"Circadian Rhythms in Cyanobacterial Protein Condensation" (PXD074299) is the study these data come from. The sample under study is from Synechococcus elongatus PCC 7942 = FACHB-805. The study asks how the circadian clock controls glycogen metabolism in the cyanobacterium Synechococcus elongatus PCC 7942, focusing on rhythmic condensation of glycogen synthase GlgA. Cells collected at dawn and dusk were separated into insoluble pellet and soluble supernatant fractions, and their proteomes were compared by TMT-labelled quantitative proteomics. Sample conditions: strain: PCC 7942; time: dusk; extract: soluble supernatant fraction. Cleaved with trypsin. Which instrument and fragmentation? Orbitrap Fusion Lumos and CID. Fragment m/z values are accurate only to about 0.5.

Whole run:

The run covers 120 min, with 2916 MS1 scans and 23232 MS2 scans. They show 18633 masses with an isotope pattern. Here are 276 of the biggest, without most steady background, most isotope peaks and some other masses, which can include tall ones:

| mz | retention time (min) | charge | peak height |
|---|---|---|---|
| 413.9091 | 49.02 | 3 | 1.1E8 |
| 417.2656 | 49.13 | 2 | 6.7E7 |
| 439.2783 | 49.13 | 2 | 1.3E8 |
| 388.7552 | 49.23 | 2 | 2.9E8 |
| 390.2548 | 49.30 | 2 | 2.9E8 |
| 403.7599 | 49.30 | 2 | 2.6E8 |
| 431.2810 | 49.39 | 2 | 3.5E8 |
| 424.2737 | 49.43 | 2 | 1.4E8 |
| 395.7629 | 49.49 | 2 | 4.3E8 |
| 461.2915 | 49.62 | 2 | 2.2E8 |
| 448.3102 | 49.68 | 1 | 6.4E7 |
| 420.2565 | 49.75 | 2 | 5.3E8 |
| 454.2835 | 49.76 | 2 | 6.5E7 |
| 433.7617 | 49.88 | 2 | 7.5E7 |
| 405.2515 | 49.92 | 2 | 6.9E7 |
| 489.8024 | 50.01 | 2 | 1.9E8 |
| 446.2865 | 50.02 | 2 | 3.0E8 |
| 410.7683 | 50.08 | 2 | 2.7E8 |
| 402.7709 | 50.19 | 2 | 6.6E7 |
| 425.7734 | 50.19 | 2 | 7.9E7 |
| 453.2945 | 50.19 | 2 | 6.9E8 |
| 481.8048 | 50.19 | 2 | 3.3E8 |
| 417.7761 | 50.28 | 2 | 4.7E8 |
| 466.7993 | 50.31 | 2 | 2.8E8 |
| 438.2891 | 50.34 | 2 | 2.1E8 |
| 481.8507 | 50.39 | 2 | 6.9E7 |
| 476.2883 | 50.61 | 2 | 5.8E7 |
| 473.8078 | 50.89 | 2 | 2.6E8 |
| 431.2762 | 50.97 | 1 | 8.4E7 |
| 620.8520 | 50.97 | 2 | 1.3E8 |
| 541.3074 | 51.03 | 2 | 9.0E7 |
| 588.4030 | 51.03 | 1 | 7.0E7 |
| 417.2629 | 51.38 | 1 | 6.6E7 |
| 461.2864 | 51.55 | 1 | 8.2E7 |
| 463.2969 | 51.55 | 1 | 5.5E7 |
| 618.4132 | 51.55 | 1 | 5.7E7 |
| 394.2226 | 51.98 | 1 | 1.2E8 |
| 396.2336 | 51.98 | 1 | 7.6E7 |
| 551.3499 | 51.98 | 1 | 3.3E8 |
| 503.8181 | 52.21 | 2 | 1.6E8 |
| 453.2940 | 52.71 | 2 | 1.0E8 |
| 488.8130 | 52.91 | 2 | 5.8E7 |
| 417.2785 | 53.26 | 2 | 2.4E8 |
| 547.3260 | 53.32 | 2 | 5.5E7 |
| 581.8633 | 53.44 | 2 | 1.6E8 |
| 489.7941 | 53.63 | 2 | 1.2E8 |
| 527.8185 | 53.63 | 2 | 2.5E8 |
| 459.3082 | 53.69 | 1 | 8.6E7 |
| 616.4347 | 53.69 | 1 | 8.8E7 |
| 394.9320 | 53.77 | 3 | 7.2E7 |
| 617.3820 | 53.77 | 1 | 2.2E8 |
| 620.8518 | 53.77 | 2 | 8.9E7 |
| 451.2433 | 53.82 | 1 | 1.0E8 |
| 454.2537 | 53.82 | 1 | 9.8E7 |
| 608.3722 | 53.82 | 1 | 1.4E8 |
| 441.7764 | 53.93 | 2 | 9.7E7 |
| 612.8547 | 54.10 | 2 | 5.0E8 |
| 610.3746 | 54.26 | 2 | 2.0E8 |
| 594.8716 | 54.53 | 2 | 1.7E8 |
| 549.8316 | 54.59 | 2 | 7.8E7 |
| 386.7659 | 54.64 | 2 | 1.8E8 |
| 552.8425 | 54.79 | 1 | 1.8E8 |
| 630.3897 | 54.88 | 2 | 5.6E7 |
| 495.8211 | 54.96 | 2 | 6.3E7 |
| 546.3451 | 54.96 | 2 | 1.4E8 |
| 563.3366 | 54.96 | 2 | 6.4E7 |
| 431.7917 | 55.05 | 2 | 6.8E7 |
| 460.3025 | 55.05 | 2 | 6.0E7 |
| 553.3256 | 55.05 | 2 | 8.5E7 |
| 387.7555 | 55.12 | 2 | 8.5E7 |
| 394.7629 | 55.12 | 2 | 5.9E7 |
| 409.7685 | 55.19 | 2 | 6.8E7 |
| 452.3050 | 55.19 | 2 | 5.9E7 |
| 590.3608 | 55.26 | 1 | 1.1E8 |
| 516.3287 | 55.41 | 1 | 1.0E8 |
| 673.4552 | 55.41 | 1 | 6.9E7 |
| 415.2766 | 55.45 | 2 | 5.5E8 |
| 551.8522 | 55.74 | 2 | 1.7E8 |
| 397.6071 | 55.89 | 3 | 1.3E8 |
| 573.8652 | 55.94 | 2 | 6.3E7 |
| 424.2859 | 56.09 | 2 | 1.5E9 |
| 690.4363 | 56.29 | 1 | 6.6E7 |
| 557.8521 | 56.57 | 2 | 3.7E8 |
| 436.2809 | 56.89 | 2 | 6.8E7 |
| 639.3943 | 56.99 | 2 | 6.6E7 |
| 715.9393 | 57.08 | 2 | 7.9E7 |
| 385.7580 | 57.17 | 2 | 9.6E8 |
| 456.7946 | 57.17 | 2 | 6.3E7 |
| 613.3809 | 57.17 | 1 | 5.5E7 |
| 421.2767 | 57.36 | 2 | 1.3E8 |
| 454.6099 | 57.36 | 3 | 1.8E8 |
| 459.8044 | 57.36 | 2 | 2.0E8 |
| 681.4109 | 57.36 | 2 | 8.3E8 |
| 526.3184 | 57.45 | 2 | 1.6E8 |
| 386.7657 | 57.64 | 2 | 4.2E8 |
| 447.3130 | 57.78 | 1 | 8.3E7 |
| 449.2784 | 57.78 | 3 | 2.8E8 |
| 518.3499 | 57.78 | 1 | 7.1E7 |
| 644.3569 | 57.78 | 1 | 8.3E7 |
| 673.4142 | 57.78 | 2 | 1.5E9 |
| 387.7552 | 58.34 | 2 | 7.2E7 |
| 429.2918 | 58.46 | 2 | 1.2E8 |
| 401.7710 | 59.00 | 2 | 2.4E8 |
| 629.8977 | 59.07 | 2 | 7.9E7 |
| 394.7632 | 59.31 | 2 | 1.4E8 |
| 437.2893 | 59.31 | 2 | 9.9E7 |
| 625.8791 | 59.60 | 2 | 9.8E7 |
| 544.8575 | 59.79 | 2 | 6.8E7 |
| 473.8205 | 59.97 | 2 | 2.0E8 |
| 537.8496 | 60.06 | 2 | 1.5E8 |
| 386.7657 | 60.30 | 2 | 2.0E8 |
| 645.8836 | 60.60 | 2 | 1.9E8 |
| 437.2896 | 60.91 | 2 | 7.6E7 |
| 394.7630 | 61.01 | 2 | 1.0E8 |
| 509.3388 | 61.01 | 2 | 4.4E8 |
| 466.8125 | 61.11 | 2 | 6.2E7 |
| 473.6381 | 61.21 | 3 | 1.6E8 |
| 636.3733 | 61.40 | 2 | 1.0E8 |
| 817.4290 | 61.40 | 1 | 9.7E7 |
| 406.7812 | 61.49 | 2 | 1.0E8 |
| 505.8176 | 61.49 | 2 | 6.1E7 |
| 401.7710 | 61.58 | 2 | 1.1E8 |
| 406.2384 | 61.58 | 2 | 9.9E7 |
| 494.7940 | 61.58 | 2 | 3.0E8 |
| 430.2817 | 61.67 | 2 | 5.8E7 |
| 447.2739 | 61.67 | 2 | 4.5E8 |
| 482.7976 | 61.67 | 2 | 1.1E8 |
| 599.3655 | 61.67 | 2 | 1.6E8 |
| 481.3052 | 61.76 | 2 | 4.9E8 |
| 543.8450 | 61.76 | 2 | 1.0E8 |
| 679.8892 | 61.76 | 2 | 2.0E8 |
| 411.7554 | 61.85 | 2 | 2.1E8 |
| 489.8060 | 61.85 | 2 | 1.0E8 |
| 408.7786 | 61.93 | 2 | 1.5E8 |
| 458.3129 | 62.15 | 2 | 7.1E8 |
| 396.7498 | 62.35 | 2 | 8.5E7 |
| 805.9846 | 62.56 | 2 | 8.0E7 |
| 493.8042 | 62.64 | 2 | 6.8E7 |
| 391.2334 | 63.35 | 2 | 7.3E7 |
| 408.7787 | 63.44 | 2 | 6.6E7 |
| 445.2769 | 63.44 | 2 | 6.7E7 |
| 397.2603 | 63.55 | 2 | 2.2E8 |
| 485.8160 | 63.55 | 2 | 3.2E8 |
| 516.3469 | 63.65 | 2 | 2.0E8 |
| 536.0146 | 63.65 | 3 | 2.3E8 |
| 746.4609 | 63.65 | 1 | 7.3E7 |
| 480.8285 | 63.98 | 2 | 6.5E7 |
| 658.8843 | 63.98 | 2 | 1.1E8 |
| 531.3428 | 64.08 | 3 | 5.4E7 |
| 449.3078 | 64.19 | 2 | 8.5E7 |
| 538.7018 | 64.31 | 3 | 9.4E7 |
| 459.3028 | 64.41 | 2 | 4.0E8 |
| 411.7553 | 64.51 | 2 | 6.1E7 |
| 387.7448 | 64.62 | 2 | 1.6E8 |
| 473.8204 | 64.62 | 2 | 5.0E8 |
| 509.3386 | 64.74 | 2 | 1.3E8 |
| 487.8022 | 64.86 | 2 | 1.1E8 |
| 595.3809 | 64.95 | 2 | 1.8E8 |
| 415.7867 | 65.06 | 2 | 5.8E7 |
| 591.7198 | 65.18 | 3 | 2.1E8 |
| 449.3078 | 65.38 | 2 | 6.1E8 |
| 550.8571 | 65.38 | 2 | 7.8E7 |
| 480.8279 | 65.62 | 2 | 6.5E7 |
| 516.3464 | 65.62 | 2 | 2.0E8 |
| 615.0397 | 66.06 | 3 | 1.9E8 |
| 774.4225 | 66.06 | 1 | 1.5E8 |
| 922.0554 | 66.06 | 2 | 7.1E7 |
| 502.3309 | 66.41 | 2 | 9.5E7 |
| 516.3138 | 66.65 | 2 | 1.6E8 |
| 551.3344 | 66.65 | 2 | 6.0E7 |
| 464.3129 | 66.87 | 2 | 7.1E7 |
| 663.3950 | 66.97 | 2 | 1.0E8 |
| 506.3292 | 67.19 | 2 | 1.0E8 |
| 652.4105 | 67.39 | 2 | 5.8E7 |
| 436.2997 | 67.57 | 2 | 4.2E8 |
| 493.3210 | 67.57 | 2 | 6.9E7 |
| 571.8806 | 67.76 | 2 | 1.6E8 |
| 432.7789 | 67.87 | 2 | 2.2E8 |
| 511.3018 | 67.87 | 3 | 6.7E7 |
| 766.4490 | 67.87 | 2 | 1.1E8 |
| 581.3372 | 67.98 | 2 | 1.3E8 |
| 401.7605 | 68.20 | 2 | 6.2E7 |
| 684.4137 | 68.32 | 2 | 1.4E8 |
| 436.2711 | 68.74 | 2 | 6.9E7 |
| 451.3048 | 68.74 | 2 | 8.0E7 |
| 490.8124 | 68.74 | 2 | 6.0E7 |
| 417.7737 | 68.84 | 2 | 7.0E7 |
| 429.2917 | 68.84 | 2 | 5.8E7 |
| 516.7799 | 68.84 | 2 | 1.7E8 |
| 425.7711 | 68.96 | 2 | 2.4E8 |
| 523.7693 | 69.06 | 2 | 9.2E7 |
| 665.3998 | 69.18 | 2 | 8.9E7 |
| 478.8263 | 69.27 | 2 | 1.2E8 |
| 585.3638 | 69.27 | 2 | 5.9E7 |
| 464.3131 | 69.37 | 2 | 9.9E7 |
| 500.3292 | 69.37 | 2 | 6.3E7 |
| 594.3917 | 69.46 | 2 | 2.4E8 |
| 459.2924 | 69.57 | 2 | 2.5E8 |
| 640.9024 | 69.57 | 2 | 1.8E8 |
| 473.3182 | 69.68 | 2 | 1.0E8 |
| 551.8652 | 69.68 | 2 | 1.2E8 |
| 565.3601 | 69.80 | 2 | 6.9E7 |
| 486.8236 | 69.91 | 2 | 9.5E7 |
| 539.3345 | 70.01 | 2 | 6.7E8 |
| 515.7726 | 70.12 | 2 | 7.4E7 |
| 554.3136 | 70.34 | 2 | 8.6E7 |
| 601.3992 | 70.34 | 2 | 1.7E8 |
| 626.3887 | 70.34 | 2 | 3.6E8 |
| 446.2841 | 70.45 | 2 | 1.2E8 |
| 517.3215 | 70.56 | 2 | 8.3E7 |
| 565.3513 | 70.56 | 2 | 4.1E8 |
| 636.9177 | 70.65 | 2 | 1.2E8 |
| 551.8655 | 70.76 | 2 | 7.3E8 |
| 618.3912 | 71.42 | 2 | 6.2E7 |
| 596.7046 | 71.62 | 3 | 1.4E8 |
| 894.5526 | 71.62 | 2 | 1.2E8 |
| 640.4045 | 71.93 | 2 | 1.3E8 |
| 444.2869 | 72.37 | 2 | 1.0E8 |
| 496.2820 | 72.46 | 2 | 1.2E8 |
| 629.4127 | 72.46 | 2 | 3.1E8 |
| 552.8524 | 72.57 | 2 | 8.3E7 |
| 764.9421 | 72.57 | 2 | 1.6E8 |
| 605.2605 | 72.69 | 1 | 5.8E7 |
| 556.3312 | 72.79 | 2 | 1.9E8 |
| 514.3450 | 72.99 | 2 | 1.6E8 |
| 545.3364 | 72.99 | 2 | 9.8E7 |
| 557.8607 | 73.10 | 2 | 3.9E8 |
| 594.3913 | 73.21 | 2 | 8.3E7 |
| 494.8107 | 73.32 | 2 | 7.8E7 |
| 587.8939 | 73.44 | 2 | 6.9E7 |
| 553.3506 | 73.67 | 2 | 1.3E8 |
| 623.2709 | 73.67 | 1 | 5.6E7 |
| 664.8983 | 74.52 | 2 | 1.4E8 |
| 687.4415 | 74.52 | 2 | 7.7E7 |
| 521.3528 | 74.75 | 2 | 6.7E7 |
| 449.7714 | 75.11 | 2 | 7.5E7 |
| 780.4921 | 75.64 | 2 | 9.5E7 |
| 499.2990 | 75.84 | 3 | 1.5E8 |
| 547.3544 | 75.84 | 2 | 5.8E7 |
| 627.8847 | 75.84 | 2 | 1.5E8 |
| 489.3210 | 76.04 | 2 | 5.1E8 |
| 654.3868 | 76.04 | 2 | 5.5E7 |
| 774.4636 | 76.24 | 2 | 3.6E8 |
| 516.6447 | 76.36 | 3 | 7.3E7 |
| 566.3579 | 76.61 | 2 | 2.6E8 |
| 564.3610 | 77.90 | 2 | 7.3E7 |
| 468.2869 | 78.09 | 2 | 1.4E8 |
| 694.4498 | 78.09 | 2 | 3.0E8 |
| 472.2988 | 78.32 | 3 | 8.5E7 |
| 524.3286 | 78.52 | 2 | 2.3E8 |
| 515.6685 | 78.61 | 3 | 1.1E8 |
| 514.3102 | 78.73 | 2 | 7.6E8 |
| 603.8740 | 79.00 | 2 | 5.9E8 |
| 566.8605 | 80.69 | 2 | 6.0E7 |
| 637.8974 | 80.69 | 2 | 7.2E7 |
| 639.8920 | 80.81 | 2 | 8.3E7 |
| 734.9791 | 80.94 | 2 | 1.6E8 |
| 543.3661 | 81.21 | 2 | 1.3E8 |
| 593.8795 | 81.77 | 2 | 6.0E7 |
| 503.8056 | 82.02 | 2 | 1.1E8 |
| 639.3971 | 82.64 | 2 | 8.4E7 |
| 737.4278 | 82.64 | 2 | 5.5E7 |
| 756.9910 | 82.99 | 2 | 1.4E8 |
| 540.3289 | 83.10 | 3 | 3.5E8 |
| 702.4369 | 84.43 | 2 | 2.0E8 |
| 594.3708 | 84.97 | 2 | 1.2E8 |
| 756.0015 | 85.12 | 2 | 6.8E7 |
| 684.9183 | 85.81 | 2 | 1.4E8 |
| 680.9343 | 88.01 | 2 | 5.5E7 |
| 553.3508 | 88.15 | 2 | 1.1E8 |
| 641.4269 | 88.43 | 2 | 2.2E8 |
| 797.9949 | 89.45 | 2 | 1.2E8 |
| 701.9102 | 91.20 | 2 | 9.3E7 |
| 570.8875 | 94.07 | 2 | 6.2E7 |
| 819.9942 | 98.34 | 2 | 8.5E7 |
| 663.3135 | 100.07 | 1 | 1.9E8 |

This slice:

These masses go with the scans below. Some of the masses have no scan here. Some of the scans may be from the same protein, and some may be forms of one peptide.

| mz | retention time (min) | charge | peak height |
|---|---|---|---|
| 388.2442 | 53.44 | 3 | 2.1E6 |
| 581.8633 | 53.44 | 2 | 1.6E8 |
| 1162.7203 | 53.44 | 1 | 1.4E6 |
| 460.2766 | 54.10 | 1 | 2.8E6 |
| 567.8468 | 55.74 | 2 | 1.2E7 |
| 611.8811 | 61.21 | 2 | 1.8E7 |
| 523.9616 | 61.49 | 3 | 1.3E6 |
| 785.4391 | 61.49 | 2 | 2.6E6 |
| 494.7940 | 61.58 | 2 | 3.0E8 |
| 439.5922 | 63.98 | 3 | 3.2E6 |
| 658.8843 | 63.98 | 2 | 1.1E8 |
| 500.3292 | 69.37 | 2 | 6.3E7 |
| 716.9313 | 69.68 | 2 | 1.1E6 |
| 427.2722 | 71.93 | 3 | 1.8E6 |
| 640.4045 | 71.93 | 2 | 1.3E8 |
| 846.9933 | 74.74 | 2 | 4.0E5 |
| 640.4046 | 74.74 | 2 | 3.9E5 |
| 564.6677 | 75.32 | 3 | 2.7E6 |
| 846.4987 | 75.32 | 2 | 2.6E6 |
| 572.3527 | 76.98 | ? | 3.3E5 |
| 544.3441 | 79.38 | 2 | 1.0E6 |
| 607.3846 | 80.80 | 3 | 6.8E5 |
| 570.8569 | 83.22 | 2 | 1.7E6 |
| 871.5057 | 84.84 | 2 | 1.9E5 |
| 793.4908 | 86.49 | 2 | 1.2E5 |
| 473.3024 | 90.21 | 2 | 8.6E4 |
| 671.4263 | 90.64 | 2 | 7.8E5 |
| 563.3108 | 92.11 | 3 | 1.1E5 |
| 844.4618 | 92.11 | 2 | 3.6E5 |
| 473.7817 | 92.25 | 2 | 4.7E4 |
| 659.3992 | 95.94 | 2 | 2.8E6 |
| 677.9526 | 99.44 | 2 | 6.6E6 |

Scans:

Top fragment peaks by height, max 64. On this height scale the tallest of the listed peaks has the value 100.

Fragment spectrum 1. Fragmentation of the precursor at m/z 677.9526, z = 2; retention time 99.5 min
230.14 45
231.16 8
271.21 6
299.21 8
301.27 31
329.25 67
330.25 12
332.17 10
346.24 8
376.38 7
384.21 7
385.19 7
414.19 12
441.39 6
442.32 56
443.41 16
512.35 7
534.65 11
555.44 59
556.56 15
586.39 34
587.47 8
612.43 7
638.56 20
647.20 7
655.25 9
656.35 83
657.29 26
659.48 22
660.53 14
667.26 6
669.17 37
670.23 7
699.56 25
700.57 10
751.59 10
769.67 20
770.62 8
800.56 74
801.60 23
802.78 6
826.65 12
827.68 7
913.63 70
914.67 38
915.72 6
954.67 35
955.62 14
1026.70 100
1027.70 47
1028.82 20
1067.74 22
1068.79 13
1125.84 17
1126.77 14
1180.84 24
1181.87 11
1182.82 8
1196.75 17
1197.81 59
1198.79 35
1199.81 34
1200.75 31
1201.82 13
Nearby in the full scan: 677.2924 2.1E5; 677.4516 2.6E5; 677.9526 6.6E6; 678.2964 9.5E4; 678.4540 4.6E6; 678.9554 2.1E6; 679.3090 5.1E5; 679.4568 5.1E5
Peptide: [TMT6plex]-VLLTLGQLLR, probability 99%
Source protein: Hemolysin A (Synpcc7942_0319, Q31RG8)
Assignments:
- 271.21: y2-NH3+
- 301.27: a1+
- 329.25: b1+
- 384.21: y3-NH3+
- 442.32: b2+
- 443.41: b2+ isotope
- 512.35: y4-NH3+
- 555.44: b3+
- 556.56: b3+ isotope
- 586.39: y5+
- 587.47: y5+ isotope
- 638.56: b4-H2O+
- 656.35: b4+
- 657.29: b4+ isotope
- 669.17: prec-H2O++
- 699.56: y6+
- 700.57: y6+ isotope
- 751.59: b5-H2O+
- 769.67: b5+
- 770.62: b5+ isotope
- 800.56: y7+
- 801.60: y7+ isotope
- 826.65: b6+
- 827.68: b6+ isotope
- 913.63: y8+
- 914.67: y8+ isotope
- 954.67: b7+
- 955.62: b7+ isotope
- 1026.70: y9+
- 1027.70: y9+ isotope
- 1067.74: b8+
- 1068.79: b8+ isotope
- 1180.84: b9+
- 1181.87: b9+ isotope

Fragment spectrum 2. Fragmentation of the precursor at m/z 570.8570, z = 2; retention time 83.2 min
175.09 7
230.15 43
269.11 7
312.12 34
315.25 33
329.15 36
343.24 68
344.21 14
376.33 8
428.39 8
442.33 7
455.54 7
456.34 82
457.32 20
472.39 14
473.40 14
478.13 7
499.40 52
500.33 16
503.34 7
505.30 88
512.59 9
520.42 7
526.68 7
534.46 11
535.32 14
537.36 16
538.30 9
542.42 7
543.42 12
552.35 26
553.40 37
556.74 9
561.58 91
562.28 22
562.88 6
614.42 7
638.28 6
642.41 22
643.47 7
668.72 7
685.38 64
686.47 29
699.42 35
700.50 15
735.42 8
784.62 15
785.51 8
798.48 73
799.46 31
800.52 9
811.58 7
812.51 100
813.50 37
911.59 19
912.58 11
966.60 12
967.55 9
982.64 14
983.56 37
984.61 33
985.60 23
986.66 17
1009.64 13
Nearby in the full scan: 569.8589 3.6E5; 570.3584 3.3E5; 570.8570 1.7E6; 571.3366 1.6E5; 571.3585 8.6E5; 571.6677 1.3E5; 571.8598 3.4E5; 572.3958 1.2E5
Peptide: [TMT6plex]-LLWGIPGR, probability 99%
Source protein: Endonuclease MutS2 (mutS2, Q31QM6)
Assignments:
- 175.09: y1+
- 312.12: y3-NH3+
- 315.25: a1+
- 329.15: y3+
- 343.24: b1+
- 428.39: a2+
- 442.33: y4+
- 456.34: b2+
- 457.32: b2+ isotope
- 499.40: y5+
- 500.33: y5+ isotope
- 561.58: prec-H2O++
- 614.42: a3+
- 642.41: b3+
- 643.47: b3+ isotope
- 685.38: y6+
- 686.47: y6+ isotope
- 699.42: b4+
- 700.50: b4+ isotope
- 798.48: y7+
- 799.46: y7+ isotope
- 812.51: b5+
- 813.50: b5+ isotope
- 966.60: b7+
- 967.55: b7+ isotope

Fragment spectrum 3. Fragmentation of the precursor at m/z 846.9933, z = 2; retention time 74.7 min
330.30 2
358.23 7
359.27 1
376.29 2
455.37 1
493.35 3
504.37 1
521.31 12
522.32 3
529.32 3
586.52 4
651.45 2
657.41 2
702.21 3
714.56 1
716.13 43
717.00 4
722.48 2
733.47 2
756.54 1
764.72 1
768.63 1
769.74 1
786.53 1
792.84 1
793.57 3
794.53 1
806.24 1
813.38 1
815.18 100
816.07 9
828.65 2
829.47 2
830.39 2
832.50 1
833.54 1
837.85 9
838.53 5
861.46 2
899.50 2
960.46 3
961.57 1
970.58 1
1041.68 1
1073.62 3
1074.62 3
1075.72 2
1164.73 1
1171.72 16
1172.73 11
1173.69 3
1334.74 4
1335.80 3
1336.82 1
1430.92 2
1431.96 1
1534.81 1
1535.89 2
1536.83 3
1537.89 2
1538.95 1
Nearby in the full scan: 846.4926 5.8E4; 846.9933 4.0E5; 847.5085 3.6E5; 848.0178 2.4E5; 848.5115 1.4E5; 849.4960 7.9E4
Peptide: [TMT6plex]-QYPPAIAAFQK[TMT6plex] picked at isotope +1, probability 90%
Source protein: TPR repeat (Synpcc7942_0531, Q31QV6)
Assignments:
- 330.30: a1+
- 376.29: y1+
- 493.35: a2+
- 521.31: b2+
- 522.32: b2+ isotope
- 586.52: y9++
- 651.45: y3+
- 722.48: y4+
- 793.57: y5+
- 794.53: y5+ isotope
- 899.50: b6+
- 960.46: y7-NH3+
- 961.57: y7-NH3+ isotope
- 970.58: b7+
- 1074.62: y8+
- 1075.72: y8+ isotope
- 1171.72: y9+
- 1172.73: y9+ isotope
- 1334.74: y10+
- 1335.80: y10+ isotope

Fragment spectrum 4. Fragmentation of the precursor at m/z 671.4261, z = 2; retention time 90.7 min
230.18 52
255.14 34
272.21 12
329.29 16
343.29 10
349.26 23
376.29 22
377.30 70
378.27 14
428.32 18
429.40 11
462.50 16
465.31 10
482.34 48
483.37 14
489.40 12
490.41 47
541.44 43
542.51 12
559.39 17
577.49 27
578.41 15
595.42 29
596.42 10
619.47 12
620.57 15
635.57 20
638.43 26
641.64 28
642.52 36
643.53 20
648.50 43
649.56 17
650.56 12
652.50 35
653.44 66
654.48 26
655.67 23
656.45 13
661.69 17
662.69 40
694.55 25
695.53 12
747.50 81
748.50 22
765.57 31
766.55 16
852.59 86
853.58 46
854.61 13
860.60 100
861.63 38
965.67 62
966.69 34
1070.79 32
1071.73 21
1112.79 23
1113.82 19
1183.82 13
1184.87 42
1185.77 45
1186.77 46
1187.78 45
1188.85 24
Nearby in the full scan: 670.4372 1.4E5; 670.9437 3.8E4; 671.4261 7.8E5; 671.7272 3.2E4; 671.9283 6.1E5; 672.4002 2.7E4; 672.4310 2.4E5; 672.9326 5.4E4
Peptide: [TMT6plex]-FLSAVLPLPR, probability 99%
Source protein: Beta-xylanase (Synpcc7942_1400, Q31ND9)
Assignments:
- 272.21: y2+
- 349.26: a1+
- 377.30: b1+
- 378.27: b1+ isotope
- 462.50: a2+
- 465.31: y4-NH3+
- 482.34: y4+
- 490.41: b2+
- 559.39: b3-H2O+
- 577.49: b3+
- 595.42: y5+
- 596.42: y5+ isotope
- 648.50: b4+
- 649.56: b4+ isotope
- 662.69: prec-H2O++
- 694.55: y6+
- 695.53: y6+ isotope
- 747.50: b5+
- 765.57: y7+
- 766.55: y7+ isotope
- 852.59: y8+
- 853.58: y8+ isotope
- 860.60: b6+
- 861.63: b6+ isotope
- 965.67: y9+
- 966.69: y9+ isotope
- 1070.79: b8+
- 1071.73: b8+ isotope

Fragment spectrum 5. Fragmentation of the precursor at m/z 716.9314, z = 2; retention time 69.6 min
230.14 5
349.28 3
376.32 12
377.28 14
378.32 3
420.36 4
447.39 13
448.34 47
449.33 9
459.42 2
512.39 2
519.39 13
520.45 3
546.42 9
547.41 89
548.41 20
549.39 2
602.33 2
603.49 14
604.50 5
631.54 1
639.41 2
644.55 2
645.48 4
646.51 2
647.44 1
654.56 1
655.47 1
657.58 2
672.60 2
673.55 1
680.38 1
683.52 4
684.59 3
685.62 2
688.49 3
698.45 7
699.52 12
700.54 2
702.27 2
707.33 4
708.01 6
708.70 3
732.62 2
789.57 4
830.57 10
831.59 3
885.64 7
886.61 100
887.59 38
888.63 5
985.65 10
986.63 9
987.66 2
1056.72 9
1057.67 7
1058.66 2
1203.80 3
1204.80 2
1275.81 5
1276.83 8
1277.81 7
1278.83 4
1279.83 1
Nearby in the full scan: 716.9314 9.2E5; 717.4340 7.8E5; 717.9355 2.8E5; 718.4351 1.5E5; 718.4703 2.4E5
Peptide: [TMT6plex]-FAVPGEGVAK[TMT6plex], probability 99%
Source protein: Delta-aminolevulinic acid dehydratase (hemB, P43087)
Assignments:
- 349.28: a1+
- 376.32: y1+
- 377.28: b1+
- 378.32: b1+ isotope
- 420.36: a2+
- 447.39: y2+
- 448.34: b2+
- 449.33: b2+ isotope
- 519.39: a3+
- 546.42: y3+
- 547.41: b3+
- 548.41: b3+ isotope
- 603.49: y4+
- 604.50: y4+ isotope
- 644.55: b4+
- 683.52: b5-H2O+
- 708.01: prec-H2O++
- 789.57: y6+
- 830.57: b6+
- 831.59: b6+ isotope
- 886.61: y7+
- 985.65: y8+
- 986.63: b8+
- 987.66: b8+ isotope
- 1056.72: y9+
- 1057.67: b9+
- 1058.66: b9+ isotope

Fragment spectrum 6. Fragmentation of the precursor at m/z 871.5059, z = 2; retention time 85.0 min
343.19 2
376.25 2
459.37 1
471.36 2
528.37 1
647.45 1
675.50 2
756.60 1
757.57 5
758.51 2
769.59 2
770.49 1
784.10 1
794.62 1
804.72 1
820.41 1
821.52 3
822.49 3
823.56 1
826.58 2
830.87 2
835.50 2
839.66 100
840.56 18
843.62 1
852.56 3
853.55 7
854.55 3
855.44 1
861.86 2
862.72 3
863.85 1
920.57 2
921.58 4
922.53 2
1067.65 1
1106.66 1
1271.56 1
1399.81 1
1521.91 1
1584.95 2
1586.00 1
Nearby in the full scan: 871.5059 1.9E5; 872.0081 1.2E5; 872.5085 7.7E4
Peptide: [TMT6plex]-LQGFFVGQLM[Oxidation]K[TMT6plex], probability 90%
Source protein: Aspartyl/glutamyl-tRNA(Asn/Gln) amidotransferase subunit B (gatB, Q31S19)
Assignments:
- 821.52: y5+
- 822.49: b5+
- 823.56: b5+ isotope
- 862.72: prec-H2O++
- 921.58: b6+
- 922.53: b6+ isotope
- 1106.66: b8+

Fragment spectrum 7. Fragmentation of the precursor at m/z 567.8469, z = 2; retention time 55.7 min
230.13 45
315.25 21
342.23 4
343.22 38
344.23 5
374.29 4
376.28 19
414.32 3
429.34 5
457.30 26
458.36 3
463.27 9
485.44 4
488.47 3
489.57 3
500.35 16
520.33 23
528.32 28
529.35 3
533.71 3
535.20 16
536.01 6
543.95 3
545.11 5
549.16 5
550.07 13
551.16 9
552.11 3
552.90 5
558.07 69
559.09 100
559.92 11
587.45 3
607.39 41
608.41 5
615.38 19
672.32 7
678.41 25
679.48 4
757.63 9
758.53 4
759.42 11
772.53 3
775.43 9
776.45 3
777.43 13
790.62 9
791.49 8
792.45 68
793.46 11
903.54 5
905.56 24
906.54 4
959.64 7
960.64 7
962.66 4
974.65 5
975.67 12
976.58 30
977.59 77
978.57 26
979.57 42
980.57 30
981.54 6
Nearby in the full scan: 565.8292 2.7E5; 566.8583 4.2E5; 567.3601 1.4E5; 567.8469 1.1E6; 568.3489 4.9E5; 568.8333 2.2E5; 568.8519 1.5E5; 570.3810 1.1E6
Peptide: [TMT6plex]-LNASGSK[TMT6plex], probability 99%
Source protein: Methionine synthase (Synpcc7942_1372, Q31NG7)
Assignments:
- 315.25: a1+
- 343.22: b1+
- 376.28: y1+
- 429.34: a2+
- 457.30: b2+
- 458.36: b2+ isotope
- 463.27: y2+
- 500.35: a3+
- 520.33: y3+
- 528.32: b3+
- 529.35: b3+ isotope
- 559.09: prec-H2O++
- 587.45: a4+
- 607.39: y4+
- 608.41: y4+ isotope
- 615.38: b4+
- 672.32: b5+
- 678.41: y5+
- 679.48: y5+ isotope
- 759.42: b6+
- 775.43: y6-NH3+
- 776.45: y6-NH3+ isotope
- 792.45: y6+
- 793.46: y6+ isotope

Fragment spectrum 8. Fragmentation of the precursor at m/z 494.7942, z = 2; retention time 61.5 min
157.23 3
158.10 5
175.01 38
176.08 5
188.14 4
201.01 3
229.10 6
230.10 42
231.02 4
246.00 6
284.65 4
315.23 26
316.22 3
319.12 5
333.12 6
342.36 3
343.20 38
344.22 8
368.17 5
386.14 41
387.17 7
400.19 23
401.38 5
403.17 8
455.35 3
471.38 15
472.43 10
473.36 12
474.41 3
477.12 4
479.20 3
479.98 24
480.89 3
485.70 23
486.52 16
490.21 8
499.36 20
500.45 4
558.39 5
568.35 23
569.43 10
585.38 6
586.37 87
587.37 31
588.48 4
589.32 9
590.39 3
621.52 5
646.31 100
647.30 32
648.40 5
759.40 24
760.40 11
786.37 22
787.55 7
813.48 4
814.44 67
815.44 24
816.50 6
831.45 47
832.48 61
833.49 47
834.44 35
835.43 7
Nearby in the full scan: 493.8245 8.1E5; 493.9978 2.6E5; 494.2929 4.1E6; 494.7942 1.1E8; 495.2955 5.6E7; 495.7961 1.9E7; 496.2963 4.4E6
Peptide: [TMT6plex]-IGVSPMR, probability 98%
Source protein: Protein GrpE (grpE, Q59984)
Assignments:
- 158.10: y1-NH3+
- 175.01: y1+
- 315.23: a1+
- 343.20: b1+
- 386.14: y3-NH3+
- 387.17: y3-NH3+ isotope
- 400.19: b2+
- 401.38: b2+ isotope
- 403.17: y3+
- 471.38: a3+
- 485.70: prec-H2O++
- 490.21: y4+
- 499.36: b3+
- 500.45: b3+ isotope
- 558.39: a4+
- 568.35: b4-H2O+
- 569.43: b4-H2O+ isotope
- 586.37: b4+
- 587.37: b4+ isotope
- 589.32: y5+
- 590.39: y5+ isotope
- 646.31: y6+
- 647.30: y6+ isotope
- 814.44: b6+
- 815.44: b6+ isotope

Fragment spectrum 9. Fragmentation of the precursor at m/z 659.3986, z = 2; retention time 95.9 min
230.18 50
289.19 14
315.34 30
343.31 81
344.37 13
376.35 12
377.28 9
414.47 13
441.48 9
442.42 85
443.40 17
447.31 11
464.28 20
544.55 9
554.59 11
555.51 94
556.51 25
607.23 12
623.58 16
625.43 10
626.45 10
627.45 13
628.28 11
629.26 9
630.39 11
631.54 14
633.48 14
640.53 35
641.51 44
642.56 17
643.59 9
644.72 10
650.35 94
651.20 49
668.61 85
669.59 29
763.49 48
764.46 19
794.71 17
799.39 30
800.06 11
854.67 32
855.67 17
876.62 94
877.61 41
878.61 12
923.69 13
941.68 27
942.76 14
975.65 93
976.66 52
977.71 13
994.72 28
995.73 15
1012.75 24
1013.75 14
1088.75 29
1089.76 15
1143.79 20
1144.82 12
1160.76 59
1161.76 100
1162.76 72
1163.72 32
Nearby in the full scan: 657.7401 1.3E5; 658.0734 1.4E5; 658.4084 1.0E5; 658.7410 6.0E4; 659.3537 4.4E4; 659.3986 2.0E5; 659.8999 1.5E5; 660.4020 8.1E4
Peptide: [TMT6plex]-LVLLWSAMR, probability 99%
Source protein: Deoxyribodipyrimidine photolyase-related protein (Synpcc7942_1171, Q31P18)
Assignments:
- 289.19: y2-NH3+
- 315.34: a1+
- 343.31: b1+
- 377.28: y3+
- 414.47: a2+
- 442.42: b2+
- 443.40: b2+ isotope
- 447.31: y4-NH3+
- 464.28: y4+
- 555.51: b3+
- 556.51: b3+ isotope
- 668.61: b4+
- 669.59: b4+ isotope
- 763.49: y6+
- 764.46: y6+ isotope
- 854.67: b5+
- 855.67: b5+ isotope
- 876.62: y7+
- 877.61: y7+ isotope
- 923.69: b6-H2O+
- 941.68: b6+
- 942.76: b6+ isotope
- 975.65: y8+
- 976.66: y8+ isotope
- 994.72: b7-H2O+
- 995.73: b7-H2O+ isotope
- 1012.75: b7+
- 1013.75: b7+ isotope
- 1143.79: b8+
- 1144.82: b8+ isotope

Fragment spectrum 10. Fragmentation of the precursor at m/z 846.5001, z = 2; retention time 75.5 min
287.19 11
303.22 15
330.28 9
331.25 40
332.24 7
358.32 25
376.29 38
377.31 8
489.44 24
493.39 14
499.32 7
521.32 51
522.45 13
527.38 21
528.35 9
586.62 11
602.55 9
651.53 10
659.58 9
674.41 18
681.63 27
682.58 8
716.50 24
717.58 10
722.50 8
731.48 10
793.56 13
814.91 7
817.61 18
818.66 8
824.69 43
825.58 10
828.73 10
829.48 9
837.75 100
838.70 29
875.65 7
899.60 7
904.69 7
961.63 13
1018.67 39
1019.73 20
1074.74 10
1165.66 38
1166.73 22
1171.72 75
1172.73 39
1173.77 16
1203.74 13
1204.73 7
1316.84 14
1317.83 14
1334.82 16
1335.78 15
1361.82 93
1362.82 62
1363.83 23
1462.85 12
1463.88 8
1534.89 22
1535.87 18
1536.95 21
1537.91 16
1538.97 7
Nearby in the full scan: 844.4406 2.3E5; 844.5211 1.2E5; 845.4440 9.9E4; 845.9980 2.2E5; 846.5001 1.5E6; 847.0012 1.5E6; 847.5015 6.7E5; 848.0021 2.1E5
Peptide: [TMT6plex]-TPVFGGSTGGLLK[TMT6plex], probability 90%; alternatively [TMT6plex]-QYPPAIAAFQK[TMT6plex], probability 5%
Source protein: Photosystem I reaction center subunit II (psaD, P23076)
Assignments (top candidate):
- 303.22: a1+
- 331.25: b1+
- 358.32: y1-H2O+
- 376.29: y1+
- 377.31: y1+ isotope
- 489.44: y2+
- 499.32: a3+
- 527.38: b3+
- 528.35: b3+ isotope
- 602.55: y3+
- 659.58: y4+
- 674.41: b4+
- 681.63: y12++
- 716.50: y5+
- 717.58: y5+ isotope
- 731.48: b5+
- 817.61: y6+
- 818.66: y6+ isotope
- 837.75: prec-H2O++
- 875.65: b7+
- 904.69: y7+
- 961.63: y8+
- 1018.67: y9+
- 1019.73: y9+ isotope
- 1165.66: y10+
- 1166.73: y10+ isotope
- 1203.74: b11+
- 1204.73: b11+ isotope
- 1316.84: b12+
- 1317.83: b12+ isotope
- 1361.82: y12+
- 1362.82: y12+ isotope

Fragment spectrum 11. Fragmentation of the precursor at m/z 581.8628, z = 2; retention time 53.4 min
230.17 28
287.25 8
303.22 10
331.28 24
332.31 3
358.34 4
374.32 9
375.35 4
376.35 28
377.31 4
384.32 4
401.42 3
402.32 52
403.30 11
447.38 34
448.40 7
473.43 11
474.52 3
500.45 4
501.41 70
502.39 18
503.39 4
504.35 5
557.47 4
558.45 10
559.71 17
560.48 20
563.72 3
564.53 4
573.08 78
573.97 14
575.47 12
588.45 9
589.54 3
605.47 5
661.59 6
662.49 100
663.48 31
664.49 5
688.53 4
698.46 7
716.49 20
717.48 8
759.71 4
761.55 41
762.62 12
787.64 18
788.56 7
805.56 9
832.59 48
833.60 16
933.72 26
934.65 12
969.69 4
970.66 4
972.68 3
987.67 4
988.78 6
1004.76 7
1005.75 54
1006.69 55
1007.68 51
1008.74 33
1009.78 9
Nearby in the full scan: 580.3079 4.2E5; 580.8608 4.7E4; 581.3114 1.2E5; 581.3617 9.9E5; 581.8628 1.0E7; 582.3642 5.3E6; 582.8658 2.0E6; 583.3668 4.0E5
Peptide: [TMT6plex]-TAVSQAK[TMT6plex], probability 99%
Source protein: Delta-aminolevulinic acid dehydratase (hemB, P43087)
Assignments:
- 303.22: a1+
- 331.28: b1+
- 358.34: y1-H2O+
- 374.32: a2+
- 376.35: y1+
- 377.31: y1+ isotope
- 384.32: b2-H2O+
- 402.32: b2+
- 403.30: b2+ isotope
- 447.38: y2+
- 448.40: y2+ isotope
- 473.43: a3+
- 501.41: b3+
- 502.39: b3+ isotope
- 557.47: y3-H2O+
- 558.45: y3-NH3+
- 573.08: prec-H2O++
- 575.47: y3+
- 588.45: b4+
- 589.54: b4+ isotope
- 662.49: y4+
- 663.48: y4+ isotope
- 688.53: a5+
- 698.46: b5-H2O+
- 716.49: b5+
- 717.48: b5+ isotope
- 761.55: y5+
- 762.62: y5+ isotope
- 787.64: b6+
- 788.56: b6+ isotope
- 832.59: y6+
- 833.60: y6+ isotope

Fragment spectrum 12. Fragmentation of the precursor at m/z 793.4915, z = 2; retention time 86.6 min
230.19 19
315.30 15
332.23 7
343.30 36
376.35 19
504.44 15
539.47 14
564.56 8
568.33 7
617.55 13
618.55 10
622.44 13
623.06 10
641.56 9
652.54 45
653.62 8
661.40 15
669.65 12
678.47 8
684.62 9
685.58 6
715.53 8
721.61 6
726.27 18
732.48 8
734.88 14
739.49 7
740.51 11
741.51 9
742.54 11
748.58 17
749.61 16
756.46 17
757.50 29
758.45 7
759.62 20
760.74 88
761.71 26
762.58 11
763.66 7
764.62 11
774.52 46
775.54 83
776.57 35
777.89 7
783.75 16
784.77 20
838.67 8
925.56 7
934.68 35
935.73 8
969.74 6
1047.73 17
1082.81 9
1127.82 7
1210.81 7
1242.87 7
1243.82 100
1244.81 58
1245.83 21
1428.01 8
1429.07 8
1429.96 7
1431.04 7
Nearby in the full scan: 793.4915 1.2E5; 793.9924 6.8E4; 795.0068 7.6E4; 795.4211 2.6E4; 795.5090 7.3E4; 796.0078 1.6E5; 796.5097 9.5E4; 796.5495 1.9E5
Peptide: [TMT6plex]-LPVLGEMIQK[TMT6plex], probability 99%
Source protein: Fimbrial assembly protein PilC-like (Synpcc7942_2069, Q31LH0)
Assignments:
- 315.30: a1+
- 343.30: b1+
- 376.35: y1+
- 504.44: y2+
- 539.47: b3+
- 617.55: y3+
- 622.44: y9++
- 652.54: b4+
- 653.62: b4+ isotope
- 748.58: y4+
- 784.77: prec-H2O++
- 838.67: b6+
- 934.68: y6+
- 935.73: y6+ isotope
- 969.74: b7+
- 1047.73: y7+
- 1082.81: b8+
- 1210.81: b9+
- 1243.82: y9+
- 1244.81: y9+ isotope

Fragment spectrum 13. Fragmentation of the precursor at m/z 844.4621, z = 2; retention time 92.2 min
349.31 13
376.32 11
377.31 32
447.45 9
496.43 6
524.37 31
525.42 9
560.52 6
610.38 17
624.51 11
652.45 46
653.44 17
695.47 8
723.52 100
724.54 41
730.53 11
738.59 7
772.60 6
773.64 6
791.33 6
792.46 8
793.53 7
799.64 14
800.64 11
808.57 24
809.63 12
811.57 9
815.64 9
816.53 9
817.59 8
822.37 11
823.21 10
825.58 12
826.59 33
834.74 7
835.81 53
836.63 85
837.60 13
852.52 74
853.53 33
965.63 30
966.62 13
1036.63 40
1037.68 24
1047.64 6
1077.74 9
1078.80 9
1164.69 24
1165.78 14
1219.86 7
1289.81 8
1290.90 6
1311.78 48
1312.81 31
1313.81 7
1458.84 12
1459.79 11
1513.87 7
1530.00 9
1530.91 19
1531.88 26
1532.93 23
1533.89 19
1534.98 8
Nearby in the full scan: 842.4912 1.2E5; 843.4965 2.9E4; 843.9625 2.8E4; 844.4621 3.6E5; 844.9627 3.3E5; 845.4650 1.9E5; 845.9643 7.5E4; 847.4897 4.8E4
Peptide: [TMT6plex]-FFQALPNATFFR, probability 99%
Source protein: DUF3370 domain-containing protein (Synpcc7942_1604, Q31MT5)
Assignments:
- 349.31: a1+
- 377.31: b1+
- 496.43: a2+
- 524.37: b2+
- 525.42: b2+ isotope
- 624.51: a3+
- 652.45: b3+
- 653.44: b3+ isotope
- 695.47: a4+
- 723.52: b4+
- 724.54: b4+ isotope
- 808.57: a5+
- 835.81: prec-H2O++
- 836.63: b5+
- 837.60: b5+ isotope
- 852.52: y7+
- 853.53: y7+ isotope
- 965.63: y8+
- 966.62: y8+ isotope
- 1036.63: y9+
- 1037.68: y9+ isotope
- 1047.64: b7+
- 1164.69: y10+
- 1165.78: y10+ isotope
- 1219.86: b9+
- 1311.78: y11+
- 1312.81: y11+ isotope
- 1513.87: b11+

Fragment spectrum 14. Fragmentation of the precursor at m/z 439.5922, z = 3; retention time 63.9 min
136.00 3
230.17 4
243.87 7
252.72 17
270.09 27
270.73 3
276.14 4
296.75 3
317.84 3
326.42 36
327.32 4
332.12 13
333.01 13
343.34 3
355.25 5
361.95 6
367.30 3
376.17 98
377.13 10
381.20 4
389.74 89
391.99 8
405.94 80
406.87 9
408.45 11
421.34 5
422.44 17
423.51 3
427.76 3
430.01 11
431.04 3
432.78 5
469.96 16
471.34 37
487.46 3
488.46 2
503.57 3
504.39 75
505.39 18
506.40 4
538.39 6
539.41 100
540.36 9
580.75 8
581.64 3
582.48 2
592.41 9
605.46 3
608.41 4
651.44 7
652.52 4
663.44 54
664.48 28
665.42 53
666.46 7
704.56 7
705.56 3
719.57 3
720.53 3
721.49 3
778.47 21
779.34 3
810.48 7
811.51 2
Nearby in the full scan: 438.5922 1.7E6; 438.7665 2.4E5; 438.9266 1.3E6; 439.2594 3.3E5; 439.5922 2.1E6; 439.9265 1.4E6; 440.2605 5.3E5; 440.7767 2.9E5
Peptide: [TMT6plex]-SYQGLYK[TMT6plex], probability 95%
Source protein: Protein GrpE (grpE, Q59984)
Assignments:
- 136.00: Imm-Y
- 270.09: y2++
- 355.25: y4++
- 376.17: y1+
- 377.13: y1+ isotope
- 389.74: b5++
- 471.34: b6++
- 539.41: y2+
- 540.36: y2+ isotope
- 608.41: b3+
- 665.42: b4+
- 666.46: b4+ isotope
- 778.47: b5+
- 779.34: b5+ isotope

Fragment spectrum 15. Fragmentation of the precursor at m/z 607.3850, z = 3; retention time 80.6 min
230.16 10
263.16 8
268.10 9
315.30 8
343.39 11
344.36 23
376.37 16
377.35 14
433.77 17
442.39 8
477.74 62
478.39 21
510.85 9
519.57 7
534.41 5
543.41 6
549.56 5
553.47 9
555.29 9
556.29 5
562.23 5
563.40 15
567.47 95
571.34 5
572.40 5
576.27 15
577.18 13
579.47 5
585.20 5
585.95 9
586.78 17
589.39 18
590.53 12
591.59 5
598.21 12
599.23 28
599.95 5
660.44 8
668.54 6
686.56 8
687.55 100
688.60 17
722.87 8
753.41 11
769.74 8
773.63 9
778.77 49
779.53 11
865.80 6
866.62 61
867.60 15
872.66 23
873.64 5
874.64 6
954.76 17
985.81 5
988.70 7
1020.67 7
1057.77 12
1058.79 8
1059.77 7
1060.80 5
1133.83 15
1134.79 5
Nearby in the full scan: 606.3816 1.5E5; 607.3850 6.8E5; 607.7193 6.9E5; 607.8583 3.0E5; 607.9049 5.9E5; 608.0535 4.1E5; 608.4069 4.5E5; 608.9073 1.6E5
Peptide: [TMT6plex]-ANQPLLPGLPITK[TMT6plex], probability 99%
Source protein: DUF2839 domain-containing protein (Synpcc7942_0658, Q31QH9)
Assignments:
- 344.36: y4++
- 376.37: y1+
- 433.77: b6++
- 477.74: y7++
- 510.85: b8++
- 534.41: y8++
- 543.41: b3+
- 567.47: b9++
- 590.53: y3+
- 591.59: y3+ isotope
- 687.55: y4+
- 688.60: y4+ isotope
- 753.41: b5+
- 866.62: b6+
- 867.60: b6+ isotope
- 954.76: y7+
- 1020.67: b8+
- 1133.83: b9+
- 1134.79: b9+ isotope

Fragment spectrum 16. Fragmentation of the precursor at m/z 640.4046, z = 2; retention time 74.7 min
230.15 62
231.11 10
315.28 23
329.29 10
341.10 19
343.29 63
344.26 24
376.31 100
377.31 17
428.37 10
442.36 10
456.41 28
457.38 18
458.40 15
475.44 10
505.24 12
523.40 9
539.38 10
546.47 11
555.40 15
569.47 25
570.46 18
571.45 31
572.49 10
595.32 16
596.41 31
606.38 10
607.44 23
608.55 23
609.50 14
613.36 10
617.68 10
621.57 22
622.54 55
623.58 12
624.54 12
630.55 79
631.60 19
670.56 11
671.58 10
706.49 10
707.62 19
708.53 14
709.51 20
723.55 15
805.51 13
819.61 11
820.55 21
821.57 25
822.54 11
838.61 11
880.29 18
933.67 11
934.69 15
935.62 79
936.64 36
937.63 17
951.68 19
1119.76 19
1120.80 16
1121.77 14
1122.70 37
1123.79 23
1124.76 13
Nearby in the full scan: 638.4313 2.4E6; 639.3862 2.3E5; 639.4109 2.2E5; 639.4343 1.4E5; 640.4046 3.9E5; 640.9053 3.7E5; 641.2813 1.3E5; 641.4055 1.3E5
Peptide: [TMT6plex]-VLEYAVK[TMT6plex], probability 99%
Source protein: Aspartyl/glutamyl-tRNA(Asn/Gln) amidotransferase subunit B (gatB, Q31S19)
Assignments:
- 329.29: b1+
- 376.31: y1+
- 377.31: y1+ isotope
- 442.36: b2+
- 475.44: y2+
- 546.47: y3+
- 571.45: b3+
- 572.49: b3+ isotope
- 709.51: y4+
- 805.51: b5+
- 820.55: y5-H2O+
- 821.57: y5-NH3+
- 822.54: y5-NH3+ isotope
- 838.61: y5+
- 951.68: y6+

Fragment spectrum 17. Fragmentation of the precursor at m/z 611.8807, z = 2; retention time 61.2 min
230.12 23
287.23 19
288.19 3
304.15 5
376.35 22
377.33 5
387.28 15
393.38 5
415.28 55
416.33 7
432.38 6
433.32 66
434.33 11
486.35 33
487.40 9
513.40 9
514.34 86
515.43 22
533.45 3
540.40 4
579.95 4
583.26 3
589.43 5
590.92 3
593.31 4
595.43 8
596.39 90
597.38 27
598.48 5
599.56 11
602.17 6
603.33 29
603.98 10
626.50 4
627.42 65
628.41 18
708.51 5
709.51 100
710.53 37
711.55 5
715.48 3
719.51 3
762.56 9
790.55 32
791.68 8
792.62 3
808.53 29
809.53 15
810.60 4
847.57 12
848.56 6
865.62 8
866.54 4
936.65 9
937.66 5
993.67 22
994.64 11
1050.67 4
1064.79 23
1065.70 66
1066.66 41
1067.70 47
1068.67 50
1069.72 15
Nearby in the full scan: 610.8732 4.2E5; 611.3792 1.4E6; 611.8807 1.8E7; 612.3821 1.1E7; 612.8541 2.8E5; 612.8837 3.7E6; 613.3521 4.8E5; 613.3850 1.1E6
Peptide: [TMT6plex]-GQVIYGK[TMT6plex], probability 99%
Source protein: Methionine synthase (Synpcc7942_1372, Q31NG7)
Assignments:
- 287.23: b1+
- 376.35: y1+
- 377.33: y1+ isotope
- 387.28: a2+
- 415.28: b2+
- 433.32: y2+
- 434.33: y2+ isotope
- 486.35: a3+
- 514.34: b3+
- 515.43: b3+ isotope
- 596.39: y3+
- 597.38: y3+ isotope
- 627.42: b4+
- 628.41: b4+ isotope
- 709.51: y4+
- 710.53: y4+ isotope
- 790.55: b5+
- 791.68: b5+ isotope
- 808.53: y5+
- 809.53: y5+ isotope
- 847.57: b6+
- 848.56: b6+ isotope
- 936.65: y6+
- 937.66: y6+ isotope

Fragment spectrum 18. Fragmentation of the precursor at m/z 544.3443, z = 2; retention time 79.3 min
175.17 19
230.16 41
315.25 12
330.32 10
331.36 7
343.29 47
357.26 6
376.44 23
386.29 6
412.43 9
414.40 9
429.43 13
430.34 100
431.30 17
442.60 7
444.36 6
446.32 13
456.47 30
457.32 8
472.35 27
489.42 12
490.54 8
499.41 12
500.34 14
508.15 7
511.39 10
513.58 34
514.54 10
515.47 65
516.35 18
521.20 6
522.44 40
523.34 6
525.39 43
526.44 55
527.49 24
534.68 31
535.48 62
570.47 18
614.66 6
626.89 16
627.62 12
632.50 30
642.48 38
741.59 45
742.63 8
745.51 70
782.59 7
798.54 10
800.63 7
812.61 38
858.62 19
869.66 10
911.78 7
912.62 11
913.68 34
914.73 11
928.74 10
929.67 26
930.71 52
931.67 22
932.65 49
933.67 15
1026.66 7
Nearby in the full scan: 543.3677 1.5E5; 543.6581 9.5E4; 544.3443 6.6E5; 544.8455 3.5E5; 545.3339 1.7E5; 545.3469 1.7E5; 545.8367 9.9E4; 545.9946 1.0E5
Peptide: [TMT6plex]-LLWVATR, probability 99%
Source protein: Glycosyltransferase family 28 N-terminal domain-containing protein (Synpcc7942_2034, Q31LK5)
Assignments:
- 175.17: y1+
- 315.25: a1+
- 330.32: y3-NH3+
- 343.29: b1+
- 446.32: y4+
- 456.47: b2+
- 457.32: b2+ isotope
- 535.48: prec-H2O++
- 632.50: y5+
- 642.48: b3+
- 741.59: b4+
- 742.63: b4+ isotope
- 745.51: y6+
- 812.61: b5+
- 913.68: b6+
- 914.73: b6+ isotope

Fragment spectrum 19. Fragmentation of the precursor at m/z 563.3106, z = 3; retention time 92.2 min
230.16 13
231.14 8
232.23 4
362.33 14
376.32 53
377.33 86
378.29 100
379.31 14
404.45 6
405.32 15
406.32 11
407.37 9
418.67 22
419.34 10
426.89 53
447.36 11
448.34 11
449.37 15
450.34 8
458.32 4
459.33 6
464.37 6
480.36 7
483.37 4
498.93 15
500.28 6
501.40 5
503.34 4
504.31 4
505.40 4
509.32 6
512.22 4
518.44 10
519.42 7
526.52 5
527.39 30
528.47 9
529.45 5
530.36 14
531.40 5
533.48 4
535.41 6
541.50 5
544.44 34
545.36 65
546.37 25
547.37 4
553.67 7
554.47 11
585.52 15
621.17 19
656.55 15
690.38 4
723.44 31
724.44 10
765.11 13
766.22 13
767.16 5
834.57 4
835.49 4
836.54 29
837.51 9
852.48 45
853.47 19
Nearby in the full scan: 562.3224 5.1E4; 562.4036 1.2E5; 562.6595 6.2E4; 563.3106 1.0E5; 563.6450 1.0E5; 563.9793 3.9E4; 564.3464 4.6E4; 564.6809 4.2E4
Same neutral mass as scan 13, in a different charge state and at about the same time. Shared peaks include scan 13's b1+, b4+, b5+ and y7+.
Peptide: [TMT6plex]-FFQALPNATFFR, probability 90%
Source protein: DUF3370 domain-containing protein (Synpcc7942_1604, Q31MT5)
Assignments:
- 377.33: b1+
- 378.29: y6++
- 426.89: y7++
- 483.37: y8++
- 656.55: y11++
- 723.44: b4+
- 724.44: b4+ isotope
- 836.54: b5+
- 837.51: b5+ isotope
- 852.48: y7+
- 853.47: y7+ isotope

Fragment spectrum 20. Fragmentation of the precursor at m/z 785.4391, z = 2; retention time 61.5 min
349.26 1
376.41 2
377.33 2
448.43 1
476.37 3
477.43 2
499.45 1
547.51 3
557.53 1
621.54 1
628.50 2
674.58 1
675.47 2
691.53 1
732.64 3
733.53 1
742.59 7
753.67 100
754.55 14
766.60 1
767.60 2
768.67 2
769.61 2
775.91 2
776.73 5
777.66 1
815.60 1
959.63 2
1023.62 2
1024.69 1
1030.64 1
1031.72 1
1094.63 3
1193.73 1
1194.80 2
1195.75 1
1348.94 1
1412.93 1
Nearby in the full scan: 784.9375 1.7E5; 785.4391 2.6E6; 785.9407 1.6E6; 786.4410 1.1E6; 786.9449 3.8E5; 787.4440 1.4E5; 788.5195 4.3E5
Peptide: [TMT6plex]-FVAGSM[Oxidation]GPTTK[TMT6plex], probability 90%
Source protein: Methionine synthase (Synpcc7942_1372, Q31NG7)
Assignments:
- 376.41: y1+
- 377.33: b1+
- 476.37: b2+
- 547.51: b3+
- 675.47: y4+
- 691.53: b5+
- 732.64: y5+
- 733.53: y5+ isotope
- 776.73: prec-H2O++
- 1094.63: y9+

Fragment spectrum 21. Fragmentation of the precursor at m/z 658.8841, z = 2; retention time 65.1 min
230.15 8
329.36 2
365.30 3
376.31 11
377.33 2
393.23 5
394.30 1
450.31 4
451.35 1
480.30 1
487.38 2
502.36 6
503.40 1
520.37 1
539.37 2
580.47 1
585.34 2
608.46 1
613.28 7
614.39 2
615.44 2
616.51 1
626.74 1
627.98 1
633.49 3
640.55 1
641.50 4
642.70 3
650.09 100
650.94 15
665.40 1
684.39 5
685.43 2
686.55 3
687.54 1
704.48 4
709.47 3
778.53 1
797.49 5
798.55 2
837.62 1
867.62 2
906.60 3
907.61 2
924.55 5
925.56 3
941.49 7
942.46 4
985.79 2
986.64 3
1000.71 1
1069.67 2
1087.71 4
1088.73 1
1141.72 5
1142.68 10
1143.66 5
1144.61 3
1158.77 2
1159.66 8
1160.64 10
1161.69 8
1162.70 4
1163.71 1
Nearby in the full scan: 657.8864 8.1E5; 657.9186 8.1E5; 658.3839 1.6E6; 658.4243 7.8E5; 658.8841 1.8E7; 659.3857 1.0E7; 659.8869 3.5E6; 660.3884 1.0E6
Peptide: [TMT6plex]-SYQGLYK[TMT6plex], probability 90%
Source protein: Protein GrpE (grpE, Q59984)
Assignments:
- 376.31: y1+
- 377.33: y1+ isotope
- 650.09: prec-H2O++
- 709.47: y4+
- 924.55: b6-NH3+
- 925.56: b6-NH3+ isotope
- 941.49: b6+
- 942.46: b6+ isotope

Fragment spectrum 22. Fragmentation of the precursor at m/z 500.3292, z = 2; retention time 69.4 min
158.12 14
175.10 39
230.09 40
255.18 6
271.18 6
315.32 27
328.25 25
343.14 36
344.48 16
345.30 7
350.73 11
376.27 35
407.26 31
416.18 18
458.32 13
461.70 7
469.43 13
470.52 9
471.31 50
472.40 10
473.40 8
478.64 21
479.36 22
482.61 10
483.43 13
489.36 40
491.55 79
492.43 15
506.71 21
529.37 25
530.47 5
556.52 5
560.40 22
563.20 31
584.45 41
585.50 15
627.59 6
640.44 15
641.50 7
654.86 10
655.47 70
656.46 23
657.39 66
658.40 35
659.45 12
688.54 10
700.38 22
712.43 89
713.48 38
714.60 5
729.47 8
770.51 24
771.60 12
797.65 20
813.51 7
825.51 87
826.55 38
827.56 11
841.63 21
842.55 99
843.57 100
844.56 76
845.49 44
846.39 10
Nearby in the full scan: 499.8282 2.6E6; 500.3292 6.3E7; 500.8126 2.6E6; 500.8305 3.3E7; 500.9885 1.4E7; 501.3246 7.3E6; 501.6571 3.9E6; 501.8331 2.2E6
Peptide: [TMT6plex]-LQLAGIR, probability 99%
Source protein: Phenylalanine--tRNA ligase beta subunit (pheT, P74764)
Assignments:
- 158.12: y1-NH3+
- 175.10: y1+
- 271.18: y2-NH3+
- 315.32: a1+
- 343.14: b1+
- 416.18: y4+
- 471.31: b2+
- 472.40: b2+ isotope
- 491.55: prec-H2O++
- 529.37: y5+
- 530.47: y5+ isotope
- 556.52: a3+
- 584.45: b3+
- 585.50: b3+ isotope
- 655.47: b4+
- 656.46: b4+ isotope
- 657.39: y6+
- 658.40: y6+ isotope
- 712.43: b5+
- 713.48: b5+ isotope
- 825.51: b6+
- 826.55: b6+ isotope

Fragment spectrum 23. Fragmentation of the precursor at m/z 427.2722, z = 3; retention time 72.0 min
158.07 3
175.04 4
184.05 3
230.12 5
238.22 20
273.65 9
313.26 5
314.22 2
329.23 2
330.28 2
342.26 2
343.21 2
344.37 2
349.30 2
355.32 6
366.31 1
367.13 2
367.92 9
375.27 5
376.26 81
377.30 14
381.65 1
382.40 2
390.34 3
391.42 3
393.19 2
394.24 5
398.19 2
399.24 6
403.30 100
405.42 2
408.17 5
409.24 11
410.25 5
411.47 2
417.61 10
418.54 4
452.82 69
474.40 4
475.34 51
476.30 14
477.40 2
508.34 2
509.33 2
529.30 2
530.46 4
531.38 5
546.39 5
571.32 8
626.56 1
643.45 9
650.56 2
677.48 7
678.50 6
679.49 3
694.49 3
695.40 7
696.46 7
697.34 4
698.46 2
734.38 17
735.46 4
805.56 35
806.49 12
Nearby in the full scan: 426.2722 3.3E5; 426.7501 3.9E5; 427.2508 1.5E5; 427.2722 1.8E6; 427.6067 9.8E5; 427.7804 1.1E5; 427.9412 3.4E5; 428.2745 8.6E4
The same neutral mass as scan 16, at another charge, but 3 min earlier. The peaks in common include that scan's b3+, b5+, y1+, y2+ and y3+.
Peptide: [TMT6plex]-VLEYAVK[TMT6plex], probability 99%
Source protein: Aspartyl/glutamyl-tRNA(Asn/Gln) amidotransferase subunit B (gatB, Q31S19)
Assignments:
- 238.22: y2++
- 273.65: y3++
- 355.32: y4++
- 367.92: b4++
- 376.26: y1+
- 377.30: y1+ isotope
- 403.30: b5++
- 452.82: b6++
- 475.34: y2+
- 546.39: y3+
- 571.32: b3+
- 734.38: b4+
- 735.46: b4+ isotope
- 805.56: b5+
- 806.49: b5+ isotope

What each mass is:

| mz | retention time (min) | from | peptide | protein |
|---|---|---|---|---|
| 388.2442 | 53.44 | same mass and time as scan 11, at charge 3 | [TMT6plex]-TAVSQAK[TMT6plex] | hemB |
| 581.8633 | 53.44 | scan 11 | [TMT6plex]-TAVSQAK[TMT6plex] | hemB |
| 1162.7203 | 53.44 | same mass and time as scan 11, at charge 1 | [TMT6plex]-TAVSQAK[TMT6plex] | hemB |
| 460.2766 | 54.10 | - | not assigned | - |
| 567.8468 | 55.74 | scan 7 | [TMT6plex]-LNASGSK[TMT6plex] | Methionine synthase (Q31NG7) |
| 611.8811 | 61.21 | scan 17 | [TMT6plex]-GQVIYGK[TMT6plex] | Methionine synthase (Q31NG7) |
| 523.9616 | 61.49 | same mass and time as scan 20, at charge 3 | [TMT6plex]-FVAGSM[Oxidation]GPTTK[TMT6plex] | Methionine synthase (Q31NG7) |
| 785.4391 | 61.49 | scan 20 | [TMT6plex]-FVAGSM[Oxidation]GPTTK[TMT6plex] | Methionine synthase (Q31NG7) |
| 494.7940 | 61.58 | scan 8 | [TMT6plex]-IGVSPMR | grpE |
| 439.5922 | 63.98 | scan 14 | [TMT6plex]-SYQGLYK[TMT6plex] | grpE |
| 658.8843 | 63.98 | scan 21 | [TMT6plex]-SYQGLYK[TMT6plex] | grpE |
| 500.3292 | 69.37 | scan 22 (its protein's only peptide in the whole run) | [TMT6plex]-LQLAGIR | pheT (rests on one peptide) |
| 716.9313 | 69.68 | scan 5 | [TMT6plex]-FAVPGEGVAK[TMT6plex] | hemB |
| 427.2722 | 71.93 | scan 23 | [TMT6plex]-VLEYAVK[TMT6plex] | gatB |
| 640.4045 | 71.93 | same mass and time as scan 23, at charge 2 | [TMT6plex]-VLEYAVK[TMT6plex] | gatB |
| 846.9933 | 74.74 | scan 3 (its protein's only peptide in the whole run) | [TMT6plex]-QYPPAIAAFQK[TMT6plex] picked at isotope +1 | TPR repeat (Q31QV6) (rests on one peptide) |
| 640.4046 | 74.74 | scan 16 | [TMT6plex]-VLEYAVK[TMT6plex] | gatB |
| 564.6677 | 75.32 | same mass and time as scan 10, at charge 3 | [TMT6plex]-TPVFGGSTGGLLK[TMT6plex] | psaD |
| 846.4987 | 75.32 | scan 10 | [TMT6plex]-TPVFGGSTGGLLK[TMT6plex] | psaD |
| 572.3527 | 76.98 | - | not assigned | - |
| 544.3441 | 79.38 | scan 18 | [TMT6plex]-LLWVATR | Glycosyltransferase family 28 N-terminal domain-containing protein (Q31LK5) |
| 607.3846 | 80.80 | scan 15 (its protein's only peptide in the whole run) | [TMT6plex]-ANQPLLPGLPITK[TMT6plex] | DUF2839 domain-containing protein (Q31QH9) (rests on one peptide) |
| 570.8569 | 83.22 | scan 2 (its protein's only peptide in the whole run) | [TMT6plex]-LLWGIPGR | mutS2 (rests on one peptide) |
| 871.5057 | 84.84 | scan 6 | [TMT6plex]-LQGFFVGQLM[Oxidation]K[TMT6plex] | gatB |
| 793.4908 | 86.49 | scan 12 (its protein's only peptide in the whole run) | [TMT6plex]-LPVLGEMIQK[TMT6plex] | Fimbrial assembly protein PilC-like (Q31LH0) (rests on one peptide) |
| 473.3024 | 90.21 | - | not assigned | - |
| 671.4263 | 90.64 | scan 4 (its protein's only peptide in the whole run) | [TMT6plex]-FLSAVLPLPR | Beta-xylanase (Q31ND9) (rests on one peptide) |
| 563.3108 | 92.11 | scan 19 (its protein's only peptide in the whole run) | [TMT6plex]-FFQALPNATFFR | DUF3370 domain-containing protein (Q31MT5) (rests on one peptide) |
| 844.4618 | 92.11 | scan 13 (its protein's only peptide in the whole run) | [TMT6plex]-FFQALPNATFFR | DUF3370 domain-containing protein (Q31MT5) (rests on one peptide) |
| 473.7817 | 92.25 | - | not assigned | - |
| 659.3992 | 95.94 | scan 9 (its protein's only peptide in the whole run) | [TMT6plex]-LVLLWSAMR | Deoxyribodipyrimidine photolyase-related protein (Q31P18) (rests on one peptide) |
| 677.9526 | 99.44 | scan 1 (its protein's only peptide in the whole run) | [TMT6plex]-VLLTLGQLLR | Hemolysin A (Q31RG8) (rests on one peptide) |

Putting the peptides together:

- Scans 5 and 11: 2 peptides of Delta-aminolevulinic acid dehydratase (hemB, P43087). These scans cover residues 35-44 and 153-159 of its 326 residues.
- Scans 6, 16 and 23: 2 peptides of Aspartyl/glutamyl-tRNA(Asn/Gln) amidotransferase subunit B (gatB, Q31S19). These scans cover residues 63-69 and 463-473 of its 494 residues.
- Scans 7, 17 and 20: 3 peptides of Methionine synthase (Synpcc7942_1372, Q31NG7). These scans cover residues 119-129, 359-365 and 845-851 of its 1190 residues.
- Scans 8, 14 and 21: 2 peptides of Protein GrpE (grpE, Q59984). These scans cover residues 124-130 and 139-145 of its 207 residues.